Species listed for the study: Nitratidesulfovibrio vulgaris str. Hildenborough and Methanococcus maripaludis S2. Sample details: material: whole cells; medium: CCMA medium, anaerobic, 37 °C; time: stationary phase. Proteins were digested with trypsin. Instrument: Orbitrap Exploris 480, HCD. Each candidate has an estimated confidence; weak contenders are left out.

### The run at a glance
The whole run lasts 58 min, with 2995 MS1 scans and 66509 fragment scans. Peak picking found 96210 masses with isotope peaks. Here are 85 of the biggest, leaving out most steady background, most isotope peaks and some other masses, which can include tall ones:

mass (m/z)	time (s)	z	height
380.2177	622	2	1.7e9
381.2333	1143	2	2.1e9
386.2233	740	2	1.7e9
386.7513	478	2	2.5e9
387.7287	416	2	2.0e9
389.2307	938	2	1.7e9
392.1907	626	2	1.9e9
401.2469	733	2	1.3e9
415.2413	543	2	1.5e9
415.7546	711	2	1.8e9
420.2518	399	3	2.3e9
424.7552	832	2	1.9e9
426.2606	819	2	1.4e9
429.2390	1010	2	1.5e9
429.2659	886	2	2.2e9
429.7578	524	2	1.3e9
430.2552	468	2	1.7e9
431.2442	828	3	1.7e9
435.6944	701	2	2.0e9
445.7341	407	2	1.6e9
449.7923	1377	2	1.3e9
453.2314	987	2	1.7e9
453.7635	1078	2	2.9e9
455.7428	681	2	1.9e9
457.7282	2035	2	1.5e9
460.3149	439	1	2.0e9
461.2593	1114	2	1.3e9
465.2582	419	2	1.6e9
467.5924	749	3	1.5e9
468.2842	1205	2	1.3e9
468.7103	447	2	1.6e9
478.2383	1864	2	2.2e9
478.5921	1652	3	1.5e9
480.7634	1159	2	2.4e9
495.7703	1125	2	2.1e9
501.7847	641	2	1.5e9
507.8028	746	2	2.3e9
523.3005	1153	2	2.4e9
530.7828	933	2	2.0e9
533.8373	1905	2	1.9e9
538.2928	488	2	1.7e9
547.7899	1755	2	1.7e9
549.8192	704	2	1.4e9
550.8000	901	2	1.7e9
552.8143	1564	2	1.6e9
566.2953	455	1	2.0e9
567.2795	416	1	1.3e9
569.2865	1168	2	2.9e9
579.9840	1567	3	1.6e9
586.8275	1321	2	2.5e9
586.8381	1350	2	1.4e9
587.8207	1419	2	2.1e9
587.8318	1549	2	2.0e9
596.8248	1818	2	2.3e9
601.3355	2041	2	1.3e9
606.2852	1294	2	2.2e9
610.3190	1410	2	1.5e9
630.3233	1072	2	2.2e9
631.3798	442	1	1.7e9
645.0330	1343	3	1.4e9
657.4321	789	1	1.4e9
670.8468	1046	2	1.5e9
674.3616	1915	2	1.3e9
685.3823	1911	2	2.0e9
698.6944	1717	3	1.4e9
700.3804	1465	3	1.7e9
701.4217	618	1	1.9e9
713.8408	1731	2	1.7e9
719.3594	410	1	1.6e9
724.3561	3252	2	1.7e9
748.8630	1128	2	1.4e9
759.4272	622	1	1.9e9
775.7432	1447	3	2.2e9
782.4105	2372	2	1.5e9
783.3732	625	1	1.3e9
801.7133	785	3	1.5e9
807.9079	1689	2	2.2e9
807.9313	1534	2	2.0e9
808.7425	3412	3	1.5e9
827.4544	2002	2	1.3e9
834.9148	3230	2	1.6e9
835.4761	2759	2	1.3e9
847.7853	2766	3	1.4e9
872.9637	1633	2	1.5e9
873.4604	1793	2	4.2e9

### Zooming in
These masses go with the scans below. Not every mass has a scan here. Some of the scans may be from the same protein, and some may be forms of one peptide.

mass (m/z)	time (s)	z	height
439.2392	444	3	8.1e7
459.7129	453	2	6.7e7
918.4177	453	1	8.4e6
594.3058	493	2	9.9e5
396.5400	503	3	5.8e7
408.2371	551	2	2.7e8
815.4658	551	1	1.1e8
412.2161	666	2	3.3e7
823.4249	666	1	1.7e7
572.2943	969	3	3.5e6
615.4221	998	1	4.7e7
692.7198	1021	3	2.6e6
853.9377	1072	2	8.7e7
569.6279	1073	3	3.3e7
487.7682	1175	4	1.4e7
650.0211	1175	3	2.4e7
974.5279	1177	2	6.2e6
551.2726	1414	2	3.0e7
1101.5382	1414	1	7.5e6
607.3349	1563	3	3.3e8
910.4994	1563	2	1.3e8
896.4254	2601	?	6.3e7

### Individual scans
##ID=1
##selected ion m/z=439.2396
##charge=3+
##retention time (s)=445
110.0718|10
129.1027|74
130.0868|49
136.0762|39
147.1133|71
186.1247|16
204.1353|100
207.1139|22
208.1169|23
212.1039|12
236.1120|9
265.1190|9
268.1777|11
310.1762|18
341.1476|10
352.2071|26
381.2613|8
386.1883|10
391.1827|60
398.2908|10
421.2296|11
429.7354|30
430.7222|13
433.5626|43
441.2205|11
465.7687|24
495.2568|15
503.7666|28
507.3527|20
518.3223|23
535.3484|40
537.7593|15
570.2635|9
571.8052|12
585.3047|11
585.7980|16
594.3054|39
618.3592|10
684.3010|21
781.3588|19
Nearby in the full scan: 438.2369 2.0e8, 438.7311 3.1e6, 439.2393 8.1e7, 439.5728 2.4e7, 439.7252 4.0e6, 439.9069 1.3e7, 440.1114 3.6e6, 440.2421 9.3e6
Interpretation: KIRHPNEMYK
Confidence in the match: 0.99
Alternative assignments: nothing close
Fragment ions: {"147.1133": "y1", "310.1762": "y2", "441.2205": "y3", "570.2635": "y4", "684.3010": "y5", "781.3588": "y6", "391.1827": "y6^2+", "537.7593": "y8^2+", "594.3054": "y9^2+", "398.2908": "b3", "535.3484": "b4", "268.1777": "b4^2+", "503.7666": "b8^2+", "585.3047": "b9^2+", "129.1027": "y1-18", "130.0868": "y1-17", "585.7980": "y9-17^2+", "381.2613": "b3-17", "518.3223": "b4-17", "429.7354": "b7-17^2+", "495.2568": "b8-17^2+", "507.3527": "a4", "433.5626": "p-17^3+", "212.1039": "internal-PN", "341.1476": "internal-PNE", "110.0718": "imm H", "136.0762": "imm Y"}

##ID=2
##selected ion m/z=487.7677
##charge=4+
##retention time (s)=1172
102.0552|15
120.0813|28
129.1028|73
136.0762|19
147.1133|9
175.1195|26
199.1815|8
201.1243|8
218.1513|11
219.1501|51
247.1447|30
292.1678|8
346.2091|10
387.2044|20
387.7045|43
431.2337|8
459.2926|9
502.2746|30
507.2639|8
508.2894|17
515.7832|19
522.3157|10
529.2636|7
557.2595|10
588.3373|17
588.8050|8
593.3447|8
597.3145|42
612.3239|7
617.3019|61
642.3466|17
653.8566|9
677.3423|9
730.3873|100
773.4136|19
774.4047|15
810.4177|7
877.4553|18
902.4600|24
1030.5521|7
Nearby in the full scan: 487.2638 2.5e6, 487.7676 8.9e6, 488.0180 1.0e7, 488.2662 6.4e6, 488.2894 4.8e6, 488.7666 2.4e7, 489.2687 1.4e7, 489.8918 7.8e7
Interpretation: IKSPSEIYKEGQEIQAK
Confidence in the match: 0.99
Alternative assignments: nothing close
Fragment ions: {"147.1133": "y1", "218.1513": "y2", "346.2091": "y3", "459.2926": "y4", "588.3373": "y5", "773.4136": "y7", "902.4600": "y8", "1030.5521": "y9", "515.7832": "y9^2+", "597.3145": "y10^2+", "653.8566": "y11^2+", "810.4177": "y14^2+", "612.3239": "y16^3+", "642.3466": "b6", "129.1028": "y1-18", "201.1243": "y2-17", "507.2639": "y9-17^2+", "588.8050": "y10-17^2+", "102.0552": "imm E", "136.0762": "imm Y"}
Likely interfering peptide: VFLDAANAR/2 at m/z 488.77, with y1 175.1195, b2 247.1447, y4 431.2337, y5 502.2746, y6 617.3019, y7 730.3873, y8 877.4553

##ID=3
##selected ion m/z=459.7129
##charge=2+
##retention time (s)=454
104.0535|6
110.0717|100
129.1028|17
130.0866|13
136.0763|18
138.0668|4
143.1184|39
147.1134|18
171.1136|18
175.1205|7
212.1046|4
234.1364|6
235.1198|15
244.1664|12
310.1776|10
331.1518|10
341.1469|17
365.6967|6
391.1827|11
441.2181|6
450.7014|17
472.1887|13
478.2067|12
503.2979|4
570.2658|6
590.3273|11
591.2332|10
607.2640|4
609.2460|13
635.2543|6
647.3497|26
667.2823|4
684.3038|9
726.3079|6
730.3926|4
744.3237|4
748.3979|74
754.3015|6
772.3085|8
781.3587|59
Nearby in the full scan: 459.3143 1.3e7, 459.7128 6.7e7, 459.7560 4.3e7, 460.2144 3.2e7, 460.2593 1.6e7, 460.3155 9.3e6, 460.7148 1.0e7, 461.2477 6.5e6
Compared with scan 1, the neutral mass is about 397.29 Da lighter. The peaks in common include scan 1's y1, y2, y3, y4, y5, y6 and y6^2+.
Interpretation: HPNEMYK
Confidence in the match: 0.99
Alternative assignments: nothing close
Fragment ions: {"147.1134": "y1", "310.1776": "y2", "441.2181": "y3", "570.2658": "y4", "684.3038": "y5", "781.3587": "y6", "391.1827": "y6^2+", "235.1198": "b2", "478.2067": "b4", "609.2460": "b5", "772.3085": "b6", "129.1028": "y1-18", "130.0866": "y1-17", "667.2823": "y5-17", "331.1518": "b3-18", "591.2332": "b5-18", "754.3015": "b6-18", "212.1046": "internal-PN", "341.1469": "internal-PNE", "472.1887": "internal-PNEM", "635.2543": "internal-PNEMY", "104.0535": "imm M", "110.0717": "imm H", "136.0763": "imm Y"}
Likely interfering peptide: AVTGSQTVR/2 at m/z 459.76, with b2 171.1136, y1 175.1205, y4 503.2979, y5 590.3273, y6 647.3497, y7 748.3979

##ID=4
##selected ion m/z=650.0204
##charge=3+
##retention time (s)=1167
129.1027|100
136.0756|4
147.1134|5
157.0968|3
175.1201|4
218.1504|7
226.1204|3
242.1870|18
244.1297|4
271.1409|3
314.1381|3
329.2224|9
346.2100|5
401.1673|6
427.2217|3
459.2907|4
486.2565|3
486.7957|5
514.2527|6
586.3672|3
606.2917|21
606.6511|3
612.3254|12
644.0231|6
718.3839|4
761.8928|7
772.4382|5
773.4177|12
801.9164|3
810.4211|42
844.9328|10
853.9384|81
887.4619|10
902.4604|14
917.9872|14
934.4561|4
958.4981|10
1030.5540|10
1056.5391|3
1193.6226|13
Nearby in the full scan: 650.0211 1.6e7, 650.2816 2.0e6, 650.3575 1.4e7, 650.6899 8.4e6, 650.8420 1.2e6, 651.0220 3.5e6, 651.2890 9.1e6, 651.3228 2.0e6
The same neutral mass as scan 2, in a different charge state and at about the same time. The peaks in common include scan 2's y2, y3, y4, y7, y8, y9, y14^2+ and y16^3+.
Interpretation: IKSPSEIYKEGQEIQAK
Confidence in the match: 0.99
Alternative assignments: nothing close
Fragment ions: {"147.1134": "y1", "218.1504": "y2", "346.2100": "y3", "459.2907": "y4", "773.4177": "y7", "902.4604": "y8", "1030.5540": "y9", "1193.6226": "y10", "718.3839": "y12^2+", "761.8928": "y13^2+", "810.4211": "y14^2+", "853.9384": "y15^2+", "917.9872": "y16^2+", "612.3254": "y16^3+", "242.1870": "b2", "329.2224": "b3", "801.9164": "b14^2+", "129.1027": "y1-18", "844.9328": "y15-18^2+", "644.0231": "p-18^3+", "314.1381": "internal-PSE", "401.1673": "internal-SPSE", "427.2217": "internal-PSEI", "136.0756": "imm Y"}
Likely interfering peptide: VGNAADDAAGLAVR/2 at m/z 650.34, with b2 157.0968, y1 175.1201, b3 271.1409, y6 586.3672, y8 772.4382, y9 887.4619, y10 958.4981

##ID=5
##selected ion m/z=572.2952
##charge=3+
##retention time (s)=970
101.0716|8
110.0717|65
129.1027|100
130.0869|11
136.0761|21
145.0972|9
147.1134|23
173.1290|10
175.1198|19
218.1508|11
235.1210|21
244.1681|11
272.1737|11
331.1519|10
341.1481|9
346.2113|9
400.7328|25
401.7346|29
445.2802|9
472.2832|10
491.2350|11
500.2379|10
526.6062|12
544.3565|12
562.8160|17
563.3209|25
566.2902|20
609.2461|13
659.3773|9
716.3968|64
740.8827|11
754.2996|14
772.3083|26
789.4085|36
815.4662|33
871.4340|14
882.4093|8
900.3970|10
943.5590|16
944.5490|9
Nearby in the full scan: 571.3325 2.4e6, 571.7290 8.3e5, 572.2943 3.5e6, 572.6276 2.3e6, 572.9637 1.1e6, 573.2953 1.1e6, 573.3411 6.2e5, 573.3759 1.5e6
Against scan 3, this peptide measures about 796.45 Da heavier. The peaks in common include that scan's b2, b5, b6 and y1. Shifted by that mass, divided by the ion's charge: scan 3's y6^2+ to 789.4085 (y14^2+ here).
Interpretation: HPNEMYKVGDVVQAK
Confidence in the match: 0.99
Alternative assignments: nothing close
Fragment ions: {"147.1134": "y1", "218.1508": "y2", "346.2113": "y3", "445.2802": "y4", "659.3773": "y6", "716.3968": "y7", "815.4662": "y8", "943.5590": "y9", "472.2832": "y9^2+", "740.8827": "y13^2+", "789.4085": "y14^2+", "526.6062": "y14^3+", "235.1210": "b2", "609.2461": "b5", "772.3083": "b6", "900.3970": "b7", "500.2379": "b8^2+", "129.1027": "y1-18", "130.0869": "y1-17", "331.1519": "b3-18", "754.2996": "b6-18", "882.4093": "b7-18", "491.2350": "b8-18^2+", "566.2902": "p-18^3+", "341.1481": "internal-PNE", "101.0716": "imm Q", "110.0717": "imm H", "136.0761": "imm Y"}

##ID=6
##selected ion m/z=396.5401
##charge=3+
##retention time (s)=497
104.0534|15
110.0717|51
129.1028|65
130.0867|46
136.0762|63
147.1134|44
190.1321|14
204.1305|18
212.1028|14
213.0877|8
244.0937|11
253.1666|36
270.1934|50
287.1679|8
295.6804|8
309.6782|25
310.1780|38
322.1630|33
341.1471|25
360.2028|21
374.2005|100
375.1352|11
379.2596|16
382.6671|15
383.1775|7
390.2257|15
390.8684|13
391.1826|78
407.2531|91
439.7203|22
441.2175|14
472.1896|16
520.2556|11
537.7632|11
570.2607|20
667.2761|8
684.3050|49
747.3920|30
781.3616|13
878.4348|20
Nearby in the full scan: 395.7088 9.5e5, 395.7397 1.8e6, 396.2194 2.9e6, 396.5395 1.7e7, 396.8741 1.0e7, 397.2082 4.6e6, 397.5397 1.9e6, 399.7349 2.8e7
Against scan 1, the neutral mass is about 128.10 Da lighter. The peaks in common include that scan's y1, y2, y3, y4, y5, y6, y6^2+ and y8^2+. Moved by the same mass, divided by the ion's charge: that scan's b3 to 270.1934 (b2 here), b4 to 407.2531 (b3 here), b4^2+ to 204.1305 (b3^2+ here), b8^2+ to 439.7203 (b7^2+ here).
Interpretation: IRHPNEMYK
Confidence in the match: 0.99
Alternative assignments: nothing close
Fragment ions: {"147.1134": "y1", "310.1780": "y2", "441.2175": "y3", "570.2607": "y4", "684.3050": "y5", "781.3616": "y6", "391.1826": "y6^2+", "537.7632": "y8^2+", "270.1934": "b2", "407.2531": "b3", "204.1305": "b3^2+", "309.6782": "b5^2+", "747.3920": "b6", "374.2005": "b6^2+", "878.4348": "b7", "439.7203": "b7^2+", "129.1028": "y1-18", "130.0867": "y1-17", "667.2761": "y5-17", "382.6671": "y6-17^2+", "253.1666": "b2-17", "390.2257": "b3-17", "379.2596": "a3", "390.8684": "p-17^3+", "212.1028": "internal-PN", "244.0937": "internal-NE", "341.1471": "internal-PNE", "375.1352": "internal-NEM", "472.1896": "internal-PNEM", "104.0534": "imm M", "110.0717": "imm H", "136.0762": "imm Y"}

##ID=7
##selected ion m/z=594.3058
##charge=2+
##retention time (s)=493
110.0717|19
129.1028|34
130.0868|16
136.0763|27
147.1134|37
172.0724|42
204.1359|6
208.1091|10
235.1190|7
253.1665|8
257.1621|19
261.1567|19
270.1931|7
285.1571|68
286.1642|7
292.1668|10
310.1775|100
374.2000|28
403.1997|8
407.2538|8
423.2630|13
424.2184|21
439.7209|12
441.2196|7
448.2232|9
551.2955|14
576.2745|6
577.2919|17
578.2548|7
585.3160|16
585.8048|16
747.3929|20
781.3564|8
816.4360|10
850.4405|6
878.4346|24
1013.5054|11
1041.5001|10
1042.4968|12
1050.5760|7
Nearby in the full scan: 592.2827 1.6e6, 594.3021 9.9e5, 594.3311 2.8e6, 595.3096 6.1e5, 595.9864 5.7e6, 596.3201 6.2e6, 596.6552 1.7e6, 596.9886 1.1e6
The same neutral mass as scan 6, at another charge and at about the same time. Shared peaks include that scan's b6, b6^2+, b7, b7^2+, y1, y2, y3 and y6.
Interpretation: IRHPNEMYK
Confidence in the match: 0.99
Alternative assignments: nothing close
Fragment ions: {"147.1134": "y1", "310.1775": "y2", "441.2196": "y3", "781.3564": "y6", "270.1931": "b2", "407.2538": "b3", "747.3929": "b6", "374.2000": "b6^2+", "878.4346": "b7", "439.7209": "b7^2+", "1041.5001": "b8", "129.1028": "y1-18", "130.0868": "y1-17", "292.1668": "y2-18", "253.1665": "b2-17", "850.4405": "a7", "1013.5054": "a8", "235.1190": "internal-HP", "110.0717": "imm H", "136.0763": "imm Y", "1042.4968": "b8 M+1"}

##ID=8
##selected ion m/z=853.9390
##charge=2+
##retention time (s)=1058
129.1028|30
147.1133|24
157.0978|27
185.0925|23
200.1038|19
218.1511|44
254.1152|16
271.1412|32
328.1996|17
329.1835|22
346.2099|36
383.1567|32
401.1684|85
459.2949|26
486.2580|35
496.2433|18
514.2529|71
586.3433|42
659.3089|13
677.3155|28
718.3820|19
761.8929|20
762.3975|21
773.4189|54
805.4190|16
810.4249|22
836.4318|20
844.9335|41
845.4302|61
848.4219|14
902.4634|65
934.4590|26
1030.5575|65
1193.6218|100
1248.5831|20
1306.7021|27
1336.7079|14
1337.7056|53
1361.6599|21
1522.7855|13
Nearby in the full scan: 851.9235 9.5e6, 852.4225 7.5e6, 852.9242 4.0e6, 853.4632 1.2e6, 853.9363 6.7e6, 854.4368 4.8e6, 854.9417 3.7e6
Compared with scan 4, this peptide measures about 241.18 Da lighter. Recurring here: that scan's y4, y7, y8, y9, y10, y12^2+, y13^2+ and y14^2+.
Interpretation: SPSEIYKEGQEIQAK
Confidence in the match: 0.99
Alternative assignments: nothing close
Fragment ions: {"147.1133": "y1", "218.1511": "y2", "346.2099": "y3", "459.2949": "y4", "773.4189": "y7", "902.4634": "y8", "1030.5575": "y9", "1193.6218": "y10", "1306.7021": "y11", "718.3820": "y12^2+", "1522.7855": "y13", "761.8929": "y13^2+", "810.4249": "y14^2+", "185.0925": "b2", "401.1684": "b4", "514.2529": "b5", "677.3155": "b6", "805.4190": "b7", "934.4590": "b8", "496.2433": "b9^2+", "1248.5831": "b11", "1361.6599": "b12", "129.1028": "y1-18", "328.1996": "y3-18", "329.1835": "y3-17", "254.1152": "b3-18", "383.1567": "b4-18", "659.3089": "b6-18", "157.0978": "a2", "486.2580": "a5", "844.9335": "p-18^2+", "845.4302": "p-17^2+", "200.1038": "internal-QA", "762.3975": "y13^2+ M+1"}

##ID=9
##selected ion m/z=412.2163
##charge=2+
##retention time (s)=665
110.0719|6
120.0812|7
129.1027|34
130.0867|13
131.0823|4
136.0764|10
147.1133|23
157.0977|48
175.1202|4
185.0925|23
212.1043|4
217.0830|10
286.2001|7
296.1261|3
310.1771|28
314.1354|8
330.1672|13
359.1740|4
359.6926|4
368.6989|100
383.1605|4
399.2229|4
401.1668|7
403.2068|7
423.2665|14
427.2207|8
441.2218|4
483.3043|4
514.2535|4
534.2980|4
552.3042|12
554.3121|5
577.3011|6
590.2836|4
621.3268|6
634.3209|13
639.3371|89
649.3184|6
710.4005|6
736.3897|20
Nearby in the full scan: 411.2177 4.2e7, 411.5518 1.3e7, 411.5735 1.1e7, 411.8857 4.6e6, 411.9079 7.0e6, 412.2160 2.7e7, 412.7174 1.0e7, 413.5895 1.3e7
Relative to scan 8, the neutral mass is about 883.45 Da lighter. Recurring here: scan 8's b2, b4, b5 and y1. Moved by the same mass, divided by the ion's charge: that scan's y10 to 310.1771 (y2 here), y11 to 423.2665 (y3 here), y13 to 639.3371 (y5 here), y14^2+ to 368.6989 (y6^2+ here).
Interpretation: SPSEIYK
Confidence in the match: 0.99
Alternative assignments: nothing close
Fragment ions: {"147.1133": "y1", "310.1771": "y2", "423.2665": "y3", "552.3042": "y4", "639.3371": "y5", "736.3897": "y6", "368.6989": "y6^2+", "185.0925": "b2", "401.1668": "b4", "514.2535": "b5", "129.1027": "y1-18", "130.0867": "y1-17", "534.2980": "y4-18", "621.3268": "y5-18", "359.6926": "y6-18^2+", "383.1605": "b4-18", "157.0977": "a2", "403.2068": "p-18^2+", "217.0830": "internal-SE", "296.1261": "internal-PSE-18", "314.1354": "internal-PSE", "330.1672": "internal-SEI", "427.2207": "internal-PSEI", "590.2836": "internal-PSEIY", "136.0764": "imm Y"}

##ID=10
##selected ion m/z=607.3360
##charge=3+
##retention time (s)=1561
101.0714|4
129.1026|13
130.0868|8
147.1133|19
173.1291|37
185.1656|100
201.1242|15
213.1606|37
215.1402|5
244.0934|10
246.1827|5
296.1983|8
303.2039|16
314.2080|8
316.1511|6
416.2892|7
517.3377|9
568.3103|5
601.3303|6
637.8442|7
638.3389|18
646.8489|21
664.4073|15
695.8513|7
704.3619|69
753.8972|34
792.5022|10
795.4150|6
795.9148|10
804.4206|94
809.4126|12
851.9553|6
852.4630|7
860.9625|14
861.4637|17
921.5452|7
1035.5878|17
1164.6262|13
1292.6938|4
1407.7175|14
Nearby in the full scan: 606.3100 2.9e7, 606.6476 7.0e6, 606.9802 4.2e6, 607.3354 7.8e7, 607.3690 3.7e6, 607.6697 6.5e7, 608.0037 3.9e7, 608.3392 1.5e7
Interpretation: VLTVDQENEKFTLGVK
Confidence in the match: 0.99
Alternative assignments: nothing close
Fragment ions: {"147.1133": "y1", "246.1827": "y2", "303.2039": "y3", "416.2892": "y4", "517.3377": "y5", "664.4073": "y6", "792.5022": "y7", "921.5452": "y8", "1035.5878": "y9", "1164.6262": "y10", "1292.6938": "y11", "646.8489": "y11^2+", "1407.7175": "y12", "704.3619": "y12^2+", "753.8972": "y13^2+", "804.4206": "y14^2+", "860.9625": "y15^2+", "213.1606": "b2", "314.2080": "b3", "129.1026": "y1-18", "130.0868": "y1-17", "637.8442": "y11-18^2+", "695.8513": "y12-17^2+", "795.4150": "y14-18^2+", "795.9148": "y14-17^2+", "851.9553": "y15-18^2+", "296.1983": "b3-18", "185.1656": "a2", "601.3303": "p-18^3+", "173.1291": "internal-TV-28", "201.1242": "internal-TV", "215.1402": "internal-LT", "244.0934": "internal-DQ", "316.1511": "internal-TVD", "101.0714": "imm Q", "852.4630": "y15-18^2+ M+1", "861.4637": "y15^2+ M+1"}

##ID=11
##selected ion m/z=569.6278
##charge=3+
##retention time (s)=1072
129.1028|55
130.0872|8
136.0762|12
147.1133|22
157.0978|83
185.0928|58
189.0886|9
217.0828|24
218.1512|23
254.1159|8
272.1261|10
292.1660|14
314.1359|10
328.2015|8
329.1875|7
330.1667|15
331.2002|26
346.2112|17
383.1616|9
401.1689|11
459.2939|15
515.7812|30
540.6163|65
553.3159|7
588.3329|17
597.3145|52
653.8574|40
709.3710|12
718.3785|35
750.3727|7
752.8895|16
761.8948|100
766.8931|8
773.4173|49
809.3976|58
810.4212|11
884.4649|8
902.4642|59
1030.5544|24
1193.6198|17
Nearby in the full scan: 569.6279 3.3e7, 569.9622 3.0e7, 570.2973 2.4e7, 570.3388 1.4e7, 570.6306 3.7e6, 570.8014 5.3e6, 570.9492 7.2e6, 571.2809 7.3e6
Same neutral mass as scan 8, at another charge and at about the same time. Recurring here: scan 8's y4, y7, y8, y9, y10, y12^2+, y13^2+ and y14^2+.
Interpretation: SPSEIYKEGQEIQAK
Confidence in the match: 0.99
Alternative assignments: nothing close
Fragment ions: {"147.1133": "y1", "218.1512": "y2", "346.2112": "y3", "459.2939": "y4", "588.3329": "y5", "773.4173": "y7", "902.4642": "y8", "1030.5544": "y9", "515.7812": "y9^2+", "1193.6198": "y10", "597.3145": "y10^2+", "653.8574": "y11^2+", "718.3785": "y12^2+", "761.8948": "y13^2+", "810.4212": "y14^2+", "540.6163": "y14^3+", "185.0928": "b2", "272.1261": "b3", "401.1689": "b4", "129.1028": "y1-18", "130.0872": "y1-17", "328.2015": "y3-18", "329.1875": "y3-17", "709.3710": "y12-18^2+", "752.8895": "y13-18^2+", "254.1159": "b3-18", "383.1616": "b4-18", "157.0978": "a2", "189.0886": "internal-SE-28", "217.0828": "internal-SE", "292.1660": "internal-YK", "314.1359": "internal-PSE", "330.1667": "internal-SEI", "136.0762": "imm Y"}

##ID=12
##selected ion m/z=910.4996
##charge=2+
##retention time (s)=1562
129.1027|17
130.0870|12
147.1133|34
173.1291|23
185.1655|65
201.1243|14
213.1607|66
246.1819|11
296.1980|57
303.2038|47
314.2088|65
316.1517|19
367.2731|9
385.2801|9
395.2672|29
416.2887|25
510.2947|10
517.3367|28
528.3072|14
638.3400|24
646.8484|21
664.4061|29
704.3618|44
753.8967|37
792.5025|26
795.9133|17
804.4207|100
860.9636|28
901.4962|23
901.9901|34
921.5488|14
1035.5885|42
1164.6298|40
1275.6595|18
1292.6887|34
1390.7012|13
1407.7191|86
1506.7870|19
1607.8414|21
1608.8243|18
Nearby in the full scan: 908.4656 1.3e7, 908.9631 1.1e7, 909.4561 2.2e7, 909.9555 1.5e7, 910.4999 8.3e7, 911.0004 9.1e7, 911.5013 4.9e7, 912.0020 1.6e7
The same neutral mass as scan 10, in a different charge state and at about the same time. The peaks in common include scan 10's y10, y11, y11^2+, y12, y12^2+, y13^2+, y14^2+ and y15^2+.
Interpretation: VLTVDQENEKFTLGVK
Confidence in the match: 0.99
Alternative assignments: nothing close
Fragment ions: {"147.1133": "y1", "246.1819": "y2", "303.2038": "y3", "416.2887": "y4", "517.3367": "y5", "664.4061": "y6", "792.5025": "y7", "921.5488": "y8", "1035.5885": "y9", "1164.6298": "y10", "1292.6887": "y11", "646.8484": "y11^2+", "1407.7191": "y12", "704.3618": "y12^2+", "1506.7870": "y13", "753.8967": "y13^2+", "1607.8414": "y14", "804.4207": "y14^2+", "860.9636": "y15^2+", "213.1607": "b2", "314.2088": "b3", "528.3072": "b5", "129.1027": "y1-18", "130.0870": "y1-17", "1275.6595": "y11-17", "1390.7012": "y12-17", "795.9133": "y14-17^2+", "296.1980": "b3-18", "395.2672": "b4-18", "510.2947": "b5-18", "185.1655": "a2", "901.4962": "p-18^2+", "901.9901": "p-17^2+", "173.1291": "internal-TV-28", "201.1243": "internal-TV", "316.1517": "internal-TVD"}

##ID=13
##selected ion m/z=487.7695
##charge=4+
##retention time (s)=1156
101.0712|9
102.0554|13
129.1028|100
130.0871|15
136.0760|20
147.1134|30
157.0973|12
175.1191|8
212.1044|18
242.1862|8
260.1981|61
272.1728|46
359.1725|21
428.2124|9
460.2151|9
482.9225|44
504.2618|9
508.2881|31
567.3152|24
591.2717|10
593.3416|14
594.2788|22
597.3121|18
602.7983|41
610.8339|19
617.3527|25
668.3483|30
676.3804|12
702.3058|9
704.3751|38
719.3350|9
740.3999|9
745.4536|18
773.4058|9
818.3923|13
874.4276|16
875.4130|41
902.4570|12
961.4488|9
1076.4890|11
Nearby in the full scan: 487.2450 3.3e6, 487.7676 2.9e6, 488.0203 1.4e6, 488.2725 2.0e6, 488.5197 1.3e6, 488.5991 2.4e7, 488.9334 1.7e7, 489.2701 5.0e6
The same precursor as scan 2 and at about the same time. The peaks in common include scan 2's y1, y8 and y10^2+.
Interpretation: IKSPSEIYKEGQEIQAK
Confidence in the match: 0.90
Alternative assignments: nothing close
Fragment ions: {"147.1134": "y1", "902.4570": "y8", "597.3121": "y10^2+", "242.1862": "b2", "129.1028": "y1-18", "130.0871": "y1-17", "101.0712": "imm Q", "102.0554": "imm E", "136.0760": "imm Y"}

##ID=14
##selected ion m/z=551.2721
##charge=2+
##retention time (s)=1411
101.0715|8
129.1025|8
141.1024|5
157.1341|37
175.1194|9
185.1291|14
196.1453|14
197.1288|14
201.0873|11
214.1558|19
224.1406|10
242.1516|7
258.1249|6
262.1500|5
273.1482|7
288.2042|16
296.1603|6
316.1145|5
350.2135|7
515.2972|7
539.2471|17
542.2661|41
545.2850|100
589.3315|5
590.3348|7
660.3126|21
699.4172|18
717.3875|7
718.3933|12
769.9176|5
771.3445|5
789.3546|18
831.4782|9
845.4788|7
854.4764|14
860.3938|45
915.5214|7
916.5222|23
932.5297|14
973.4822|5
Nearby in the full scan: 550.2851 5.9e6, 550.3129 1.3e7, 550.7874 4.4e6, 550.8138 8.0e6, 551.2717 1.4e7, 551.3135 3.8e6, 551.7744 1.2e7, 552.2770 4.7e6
Interpretation: QLAEDPWSR
Confidence in the match: 0.99
Alternative assignments: nothing close
Fragment ions: {"175.1194": "y1", "262.1500": "y2", "545.2850": "y4", "273.1482": "y4^2+", "660.3126": "y5", "789.3546": "y6", "860.3938": "y7", "973.4822": "y8", "242.1516": "b2", "771.3445": "y6-18", "224.1406": "b2-18", "296.1603": "b3-17", "539.2471": "b5-18", "101.0715": "a1", "214.1558": "a2", "542.2661": "p-18^2+", "157.1341": "internal-LA-28", "185.1291": "internal-LA", "201.0873": "internal-AE", "316.1145": "internal-AED"}

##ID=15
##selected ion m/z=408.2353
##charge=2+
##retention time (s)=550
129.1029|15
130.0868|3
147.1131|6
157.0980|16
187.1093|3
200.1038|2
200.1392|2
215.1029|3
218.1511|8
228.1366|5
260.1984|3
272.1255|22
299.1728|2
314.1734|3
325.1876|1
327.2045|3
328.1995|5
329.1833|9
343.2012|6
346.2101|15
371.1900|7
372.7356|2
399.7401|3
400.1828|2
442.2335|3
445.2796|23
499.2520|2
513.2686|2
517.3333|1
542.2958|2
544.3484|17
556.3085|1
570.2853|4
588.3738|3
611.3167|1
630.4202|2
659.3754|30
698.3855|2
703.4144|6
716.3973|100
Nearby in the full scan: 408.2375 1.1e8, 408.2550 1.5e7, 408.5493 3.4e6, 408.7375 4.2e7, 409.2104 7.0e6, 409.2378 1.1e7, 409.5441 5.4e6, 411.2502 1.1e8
Relative to scan 5, the neutral mass is about 899.41 Da lighter. Recurring here: that scan's y1, y2, y3, y4, y6 and y7.
Interpretation: VGDVVQAK
Confidence in the match: 0.99
Alternative assignments: nothing close
Fragment ions: {"147.1131": "y1", "218.1511": "y2", "346.2101": "y3", "445.2796": "y4", "544.3484": "y5", "659.3754": "y6", "716.3973": "y7", "157.0980": "b2", "272.1255": "b3", "371.1900": "b4", "130.0868": "y1-17", "200.1392": "y2-18", "328.1995": "y3-18", "329.1833": "y3-17", "698.3855": "y7-18", "129.1029": "a2", "343.2012": "a4", "187.1093": "internal-DV-28", "200.1038": "internal-QA", "215.1029": "internal-DV", "228.1366": "internal-VQ", "299.1728": "internal-VQA", "314.1734": "internal-DVV", "327.2045": "internal-VVQ", "442.2335": "internal-DVVQ"}

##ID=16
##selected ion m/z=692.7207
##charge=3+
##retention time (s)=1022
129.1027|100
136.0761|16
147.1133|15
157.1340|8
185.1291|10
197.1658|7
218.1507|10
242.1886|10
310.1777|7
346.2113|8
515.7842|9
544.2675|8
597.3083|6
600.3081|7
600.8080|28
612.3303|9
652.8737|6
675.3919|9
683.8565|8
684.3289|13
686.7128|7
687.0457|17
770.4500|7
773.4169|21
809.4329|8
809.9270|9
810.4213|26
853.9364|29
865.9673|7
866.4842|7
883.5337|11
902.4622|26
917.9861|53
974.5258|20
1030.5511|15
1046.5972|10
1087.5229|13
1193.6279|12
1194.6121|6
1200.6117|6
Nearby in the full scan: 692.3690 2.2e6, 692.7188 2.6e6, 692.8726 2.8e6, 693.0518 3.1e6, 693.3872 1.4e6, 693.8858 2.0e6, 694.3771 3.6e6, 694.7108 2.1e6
Against scan 13, this peptide measures about 128.09 Da heavier. Shared peaks include that scan's y1, y8 and y10^2+.
Interpretation: KIKSPSEIYKEGQEIQAK
Confidence in the match: 0.99
Alternative assignments: nothing close
Fragment ions: {"147.1133": "y1", "218.1507": "y2", "346.2113": "y3", "773.4169": "y7", "902.4622": "y8", "1030.5511": "y9", "515.7842": "y9^2+", "1193.6279": "y10", "597.3083": "y10^2+", "810.4213": "y14^2+", "853.9364": "y15^2+", "917.9861": "y16^2+", "612.3303": "y16^3+", "974.5258": "y17^2+", "242.1886": "b2", "770.4500": "b7", "883.5337": "b8", "1046.5972": "b9", "809.4329": "b14^2+", "865.9673": "b15^2+", "129.1027": "y1-18", "686.7128": "p-18^3+", "687.0457": "p-17^3+", "136.0761": "imm Y"}

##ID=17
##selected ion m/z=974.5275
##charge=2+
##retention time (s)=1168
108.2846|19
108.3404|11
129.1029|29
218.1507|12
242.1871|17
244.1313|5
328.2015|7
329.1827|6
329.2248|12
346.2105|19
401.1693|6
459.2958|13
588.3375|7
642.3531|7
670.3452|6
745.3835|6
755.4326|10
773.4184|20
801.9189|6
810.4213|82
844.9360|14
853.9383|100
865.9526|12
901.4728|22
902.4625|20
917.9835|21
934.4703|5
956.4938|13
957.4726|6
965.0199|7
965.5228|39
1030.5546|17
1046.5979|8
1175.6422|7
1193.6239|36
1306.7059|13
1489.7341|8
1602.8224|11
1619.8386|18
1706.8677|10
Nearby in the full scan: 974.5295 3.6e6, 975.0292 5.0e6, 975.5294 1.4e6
The same neutral mass as scan 4, in a different charge state and at about the same time. Shared peaks include scan 4's y4, y7, y8, y9, y10, y14^2+, y15^2+ and y16^2+.
Interpretation: IKSPSEIYKEGQEIQAK
Confidence in the match: 0.99
Alternative assignments: nothing close
Fragment ions: {"218.1507": "y2", "346.2105": "y3", "459.2958": "y4", "588.3375": "y5", "773.4184": "y7", "902.4625": "y8", "1030.5546": "y9", "1193.6239": "y10", "1306.7059": "y11", "1619.8386": "y14", "810.4213": "y14^2+", "1706.8677": "y15", "853.9383": "y15^2+", "917.9835": "y16^2+", "242.1871": "b2", "642.3531": "b6", "755.4326": "b7", "1046.5979": "b9", "1175.6422": "b10", "745.3835": "b13^2+", "801.9189": "b14^2+", "865.9526": "b15^2+", "901.4728": "b16^2+", "129.1029": "y1-18", "328.2015": "y3-18", "329.1827": "y3-17", "844.9360": "y15-18^2+", "965.5228": "p-18^2+", "401.1693": "internal-SPSE"}

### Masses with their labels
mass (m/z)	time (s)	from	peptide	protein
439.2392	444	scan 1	KIRHPNEMYK	rpsA
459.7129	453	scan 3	HPNEMYK	rpsA
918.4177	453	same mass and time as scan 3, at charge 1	HPNEMYK	rpsA
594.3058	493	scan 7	IRHPNEMYK	rpsA
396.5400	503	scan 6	IRHPNEMYK	rpsA
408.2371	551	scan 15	VGDVVQAK	rpsA
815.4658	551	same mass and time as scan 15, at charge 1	VGDVVQAK	rpsA
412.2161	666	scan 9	SPSEIYK	rpsA
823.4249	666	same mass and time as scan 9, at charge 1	SPSEIYK	rpsA
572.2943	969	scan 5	HPNEMYKVGDVVQAK	rpsA
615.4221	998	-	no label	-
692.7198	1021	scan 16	KIKSPSEIYKEGQEIQAK	rpsA
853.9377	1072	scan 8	SPSEIYKEGQEIQAK	rpsA
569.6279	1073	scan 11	SPSEIYKEGQEIQAK	rpsA
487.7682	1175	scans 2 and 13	IKSPSEIYKEGQEIQAK	rpsA
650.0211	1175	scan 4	IKSPSEIYKEGQEIQAK	rpsA
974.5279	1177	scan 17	IKSPSEIYKEGQEIQAK	rpsA
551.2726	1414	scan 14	QLAEDPWSR	rpsA
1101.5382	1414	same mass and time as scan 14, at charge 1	QLAEDPWSR	rpsA
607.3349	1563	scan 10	VLTVDQENEKFTLGVK	rpsA
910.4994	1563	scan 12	VLTVDQENEKFTLGVK	rpsA
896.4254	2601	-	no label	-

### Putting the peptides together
- Scans 1, 2, 3, 4, 5, 6, 7, 8, 9, 10, 11, 12, 13, 14, 15, 16 and 17: 11 peptides of Small ribosomal subunit protein bS1 (rpsA, Q726F8, Nitratidesulfovibrio vulgaris). These scans cover residues 417-459 and 503-520 of its 577 residues.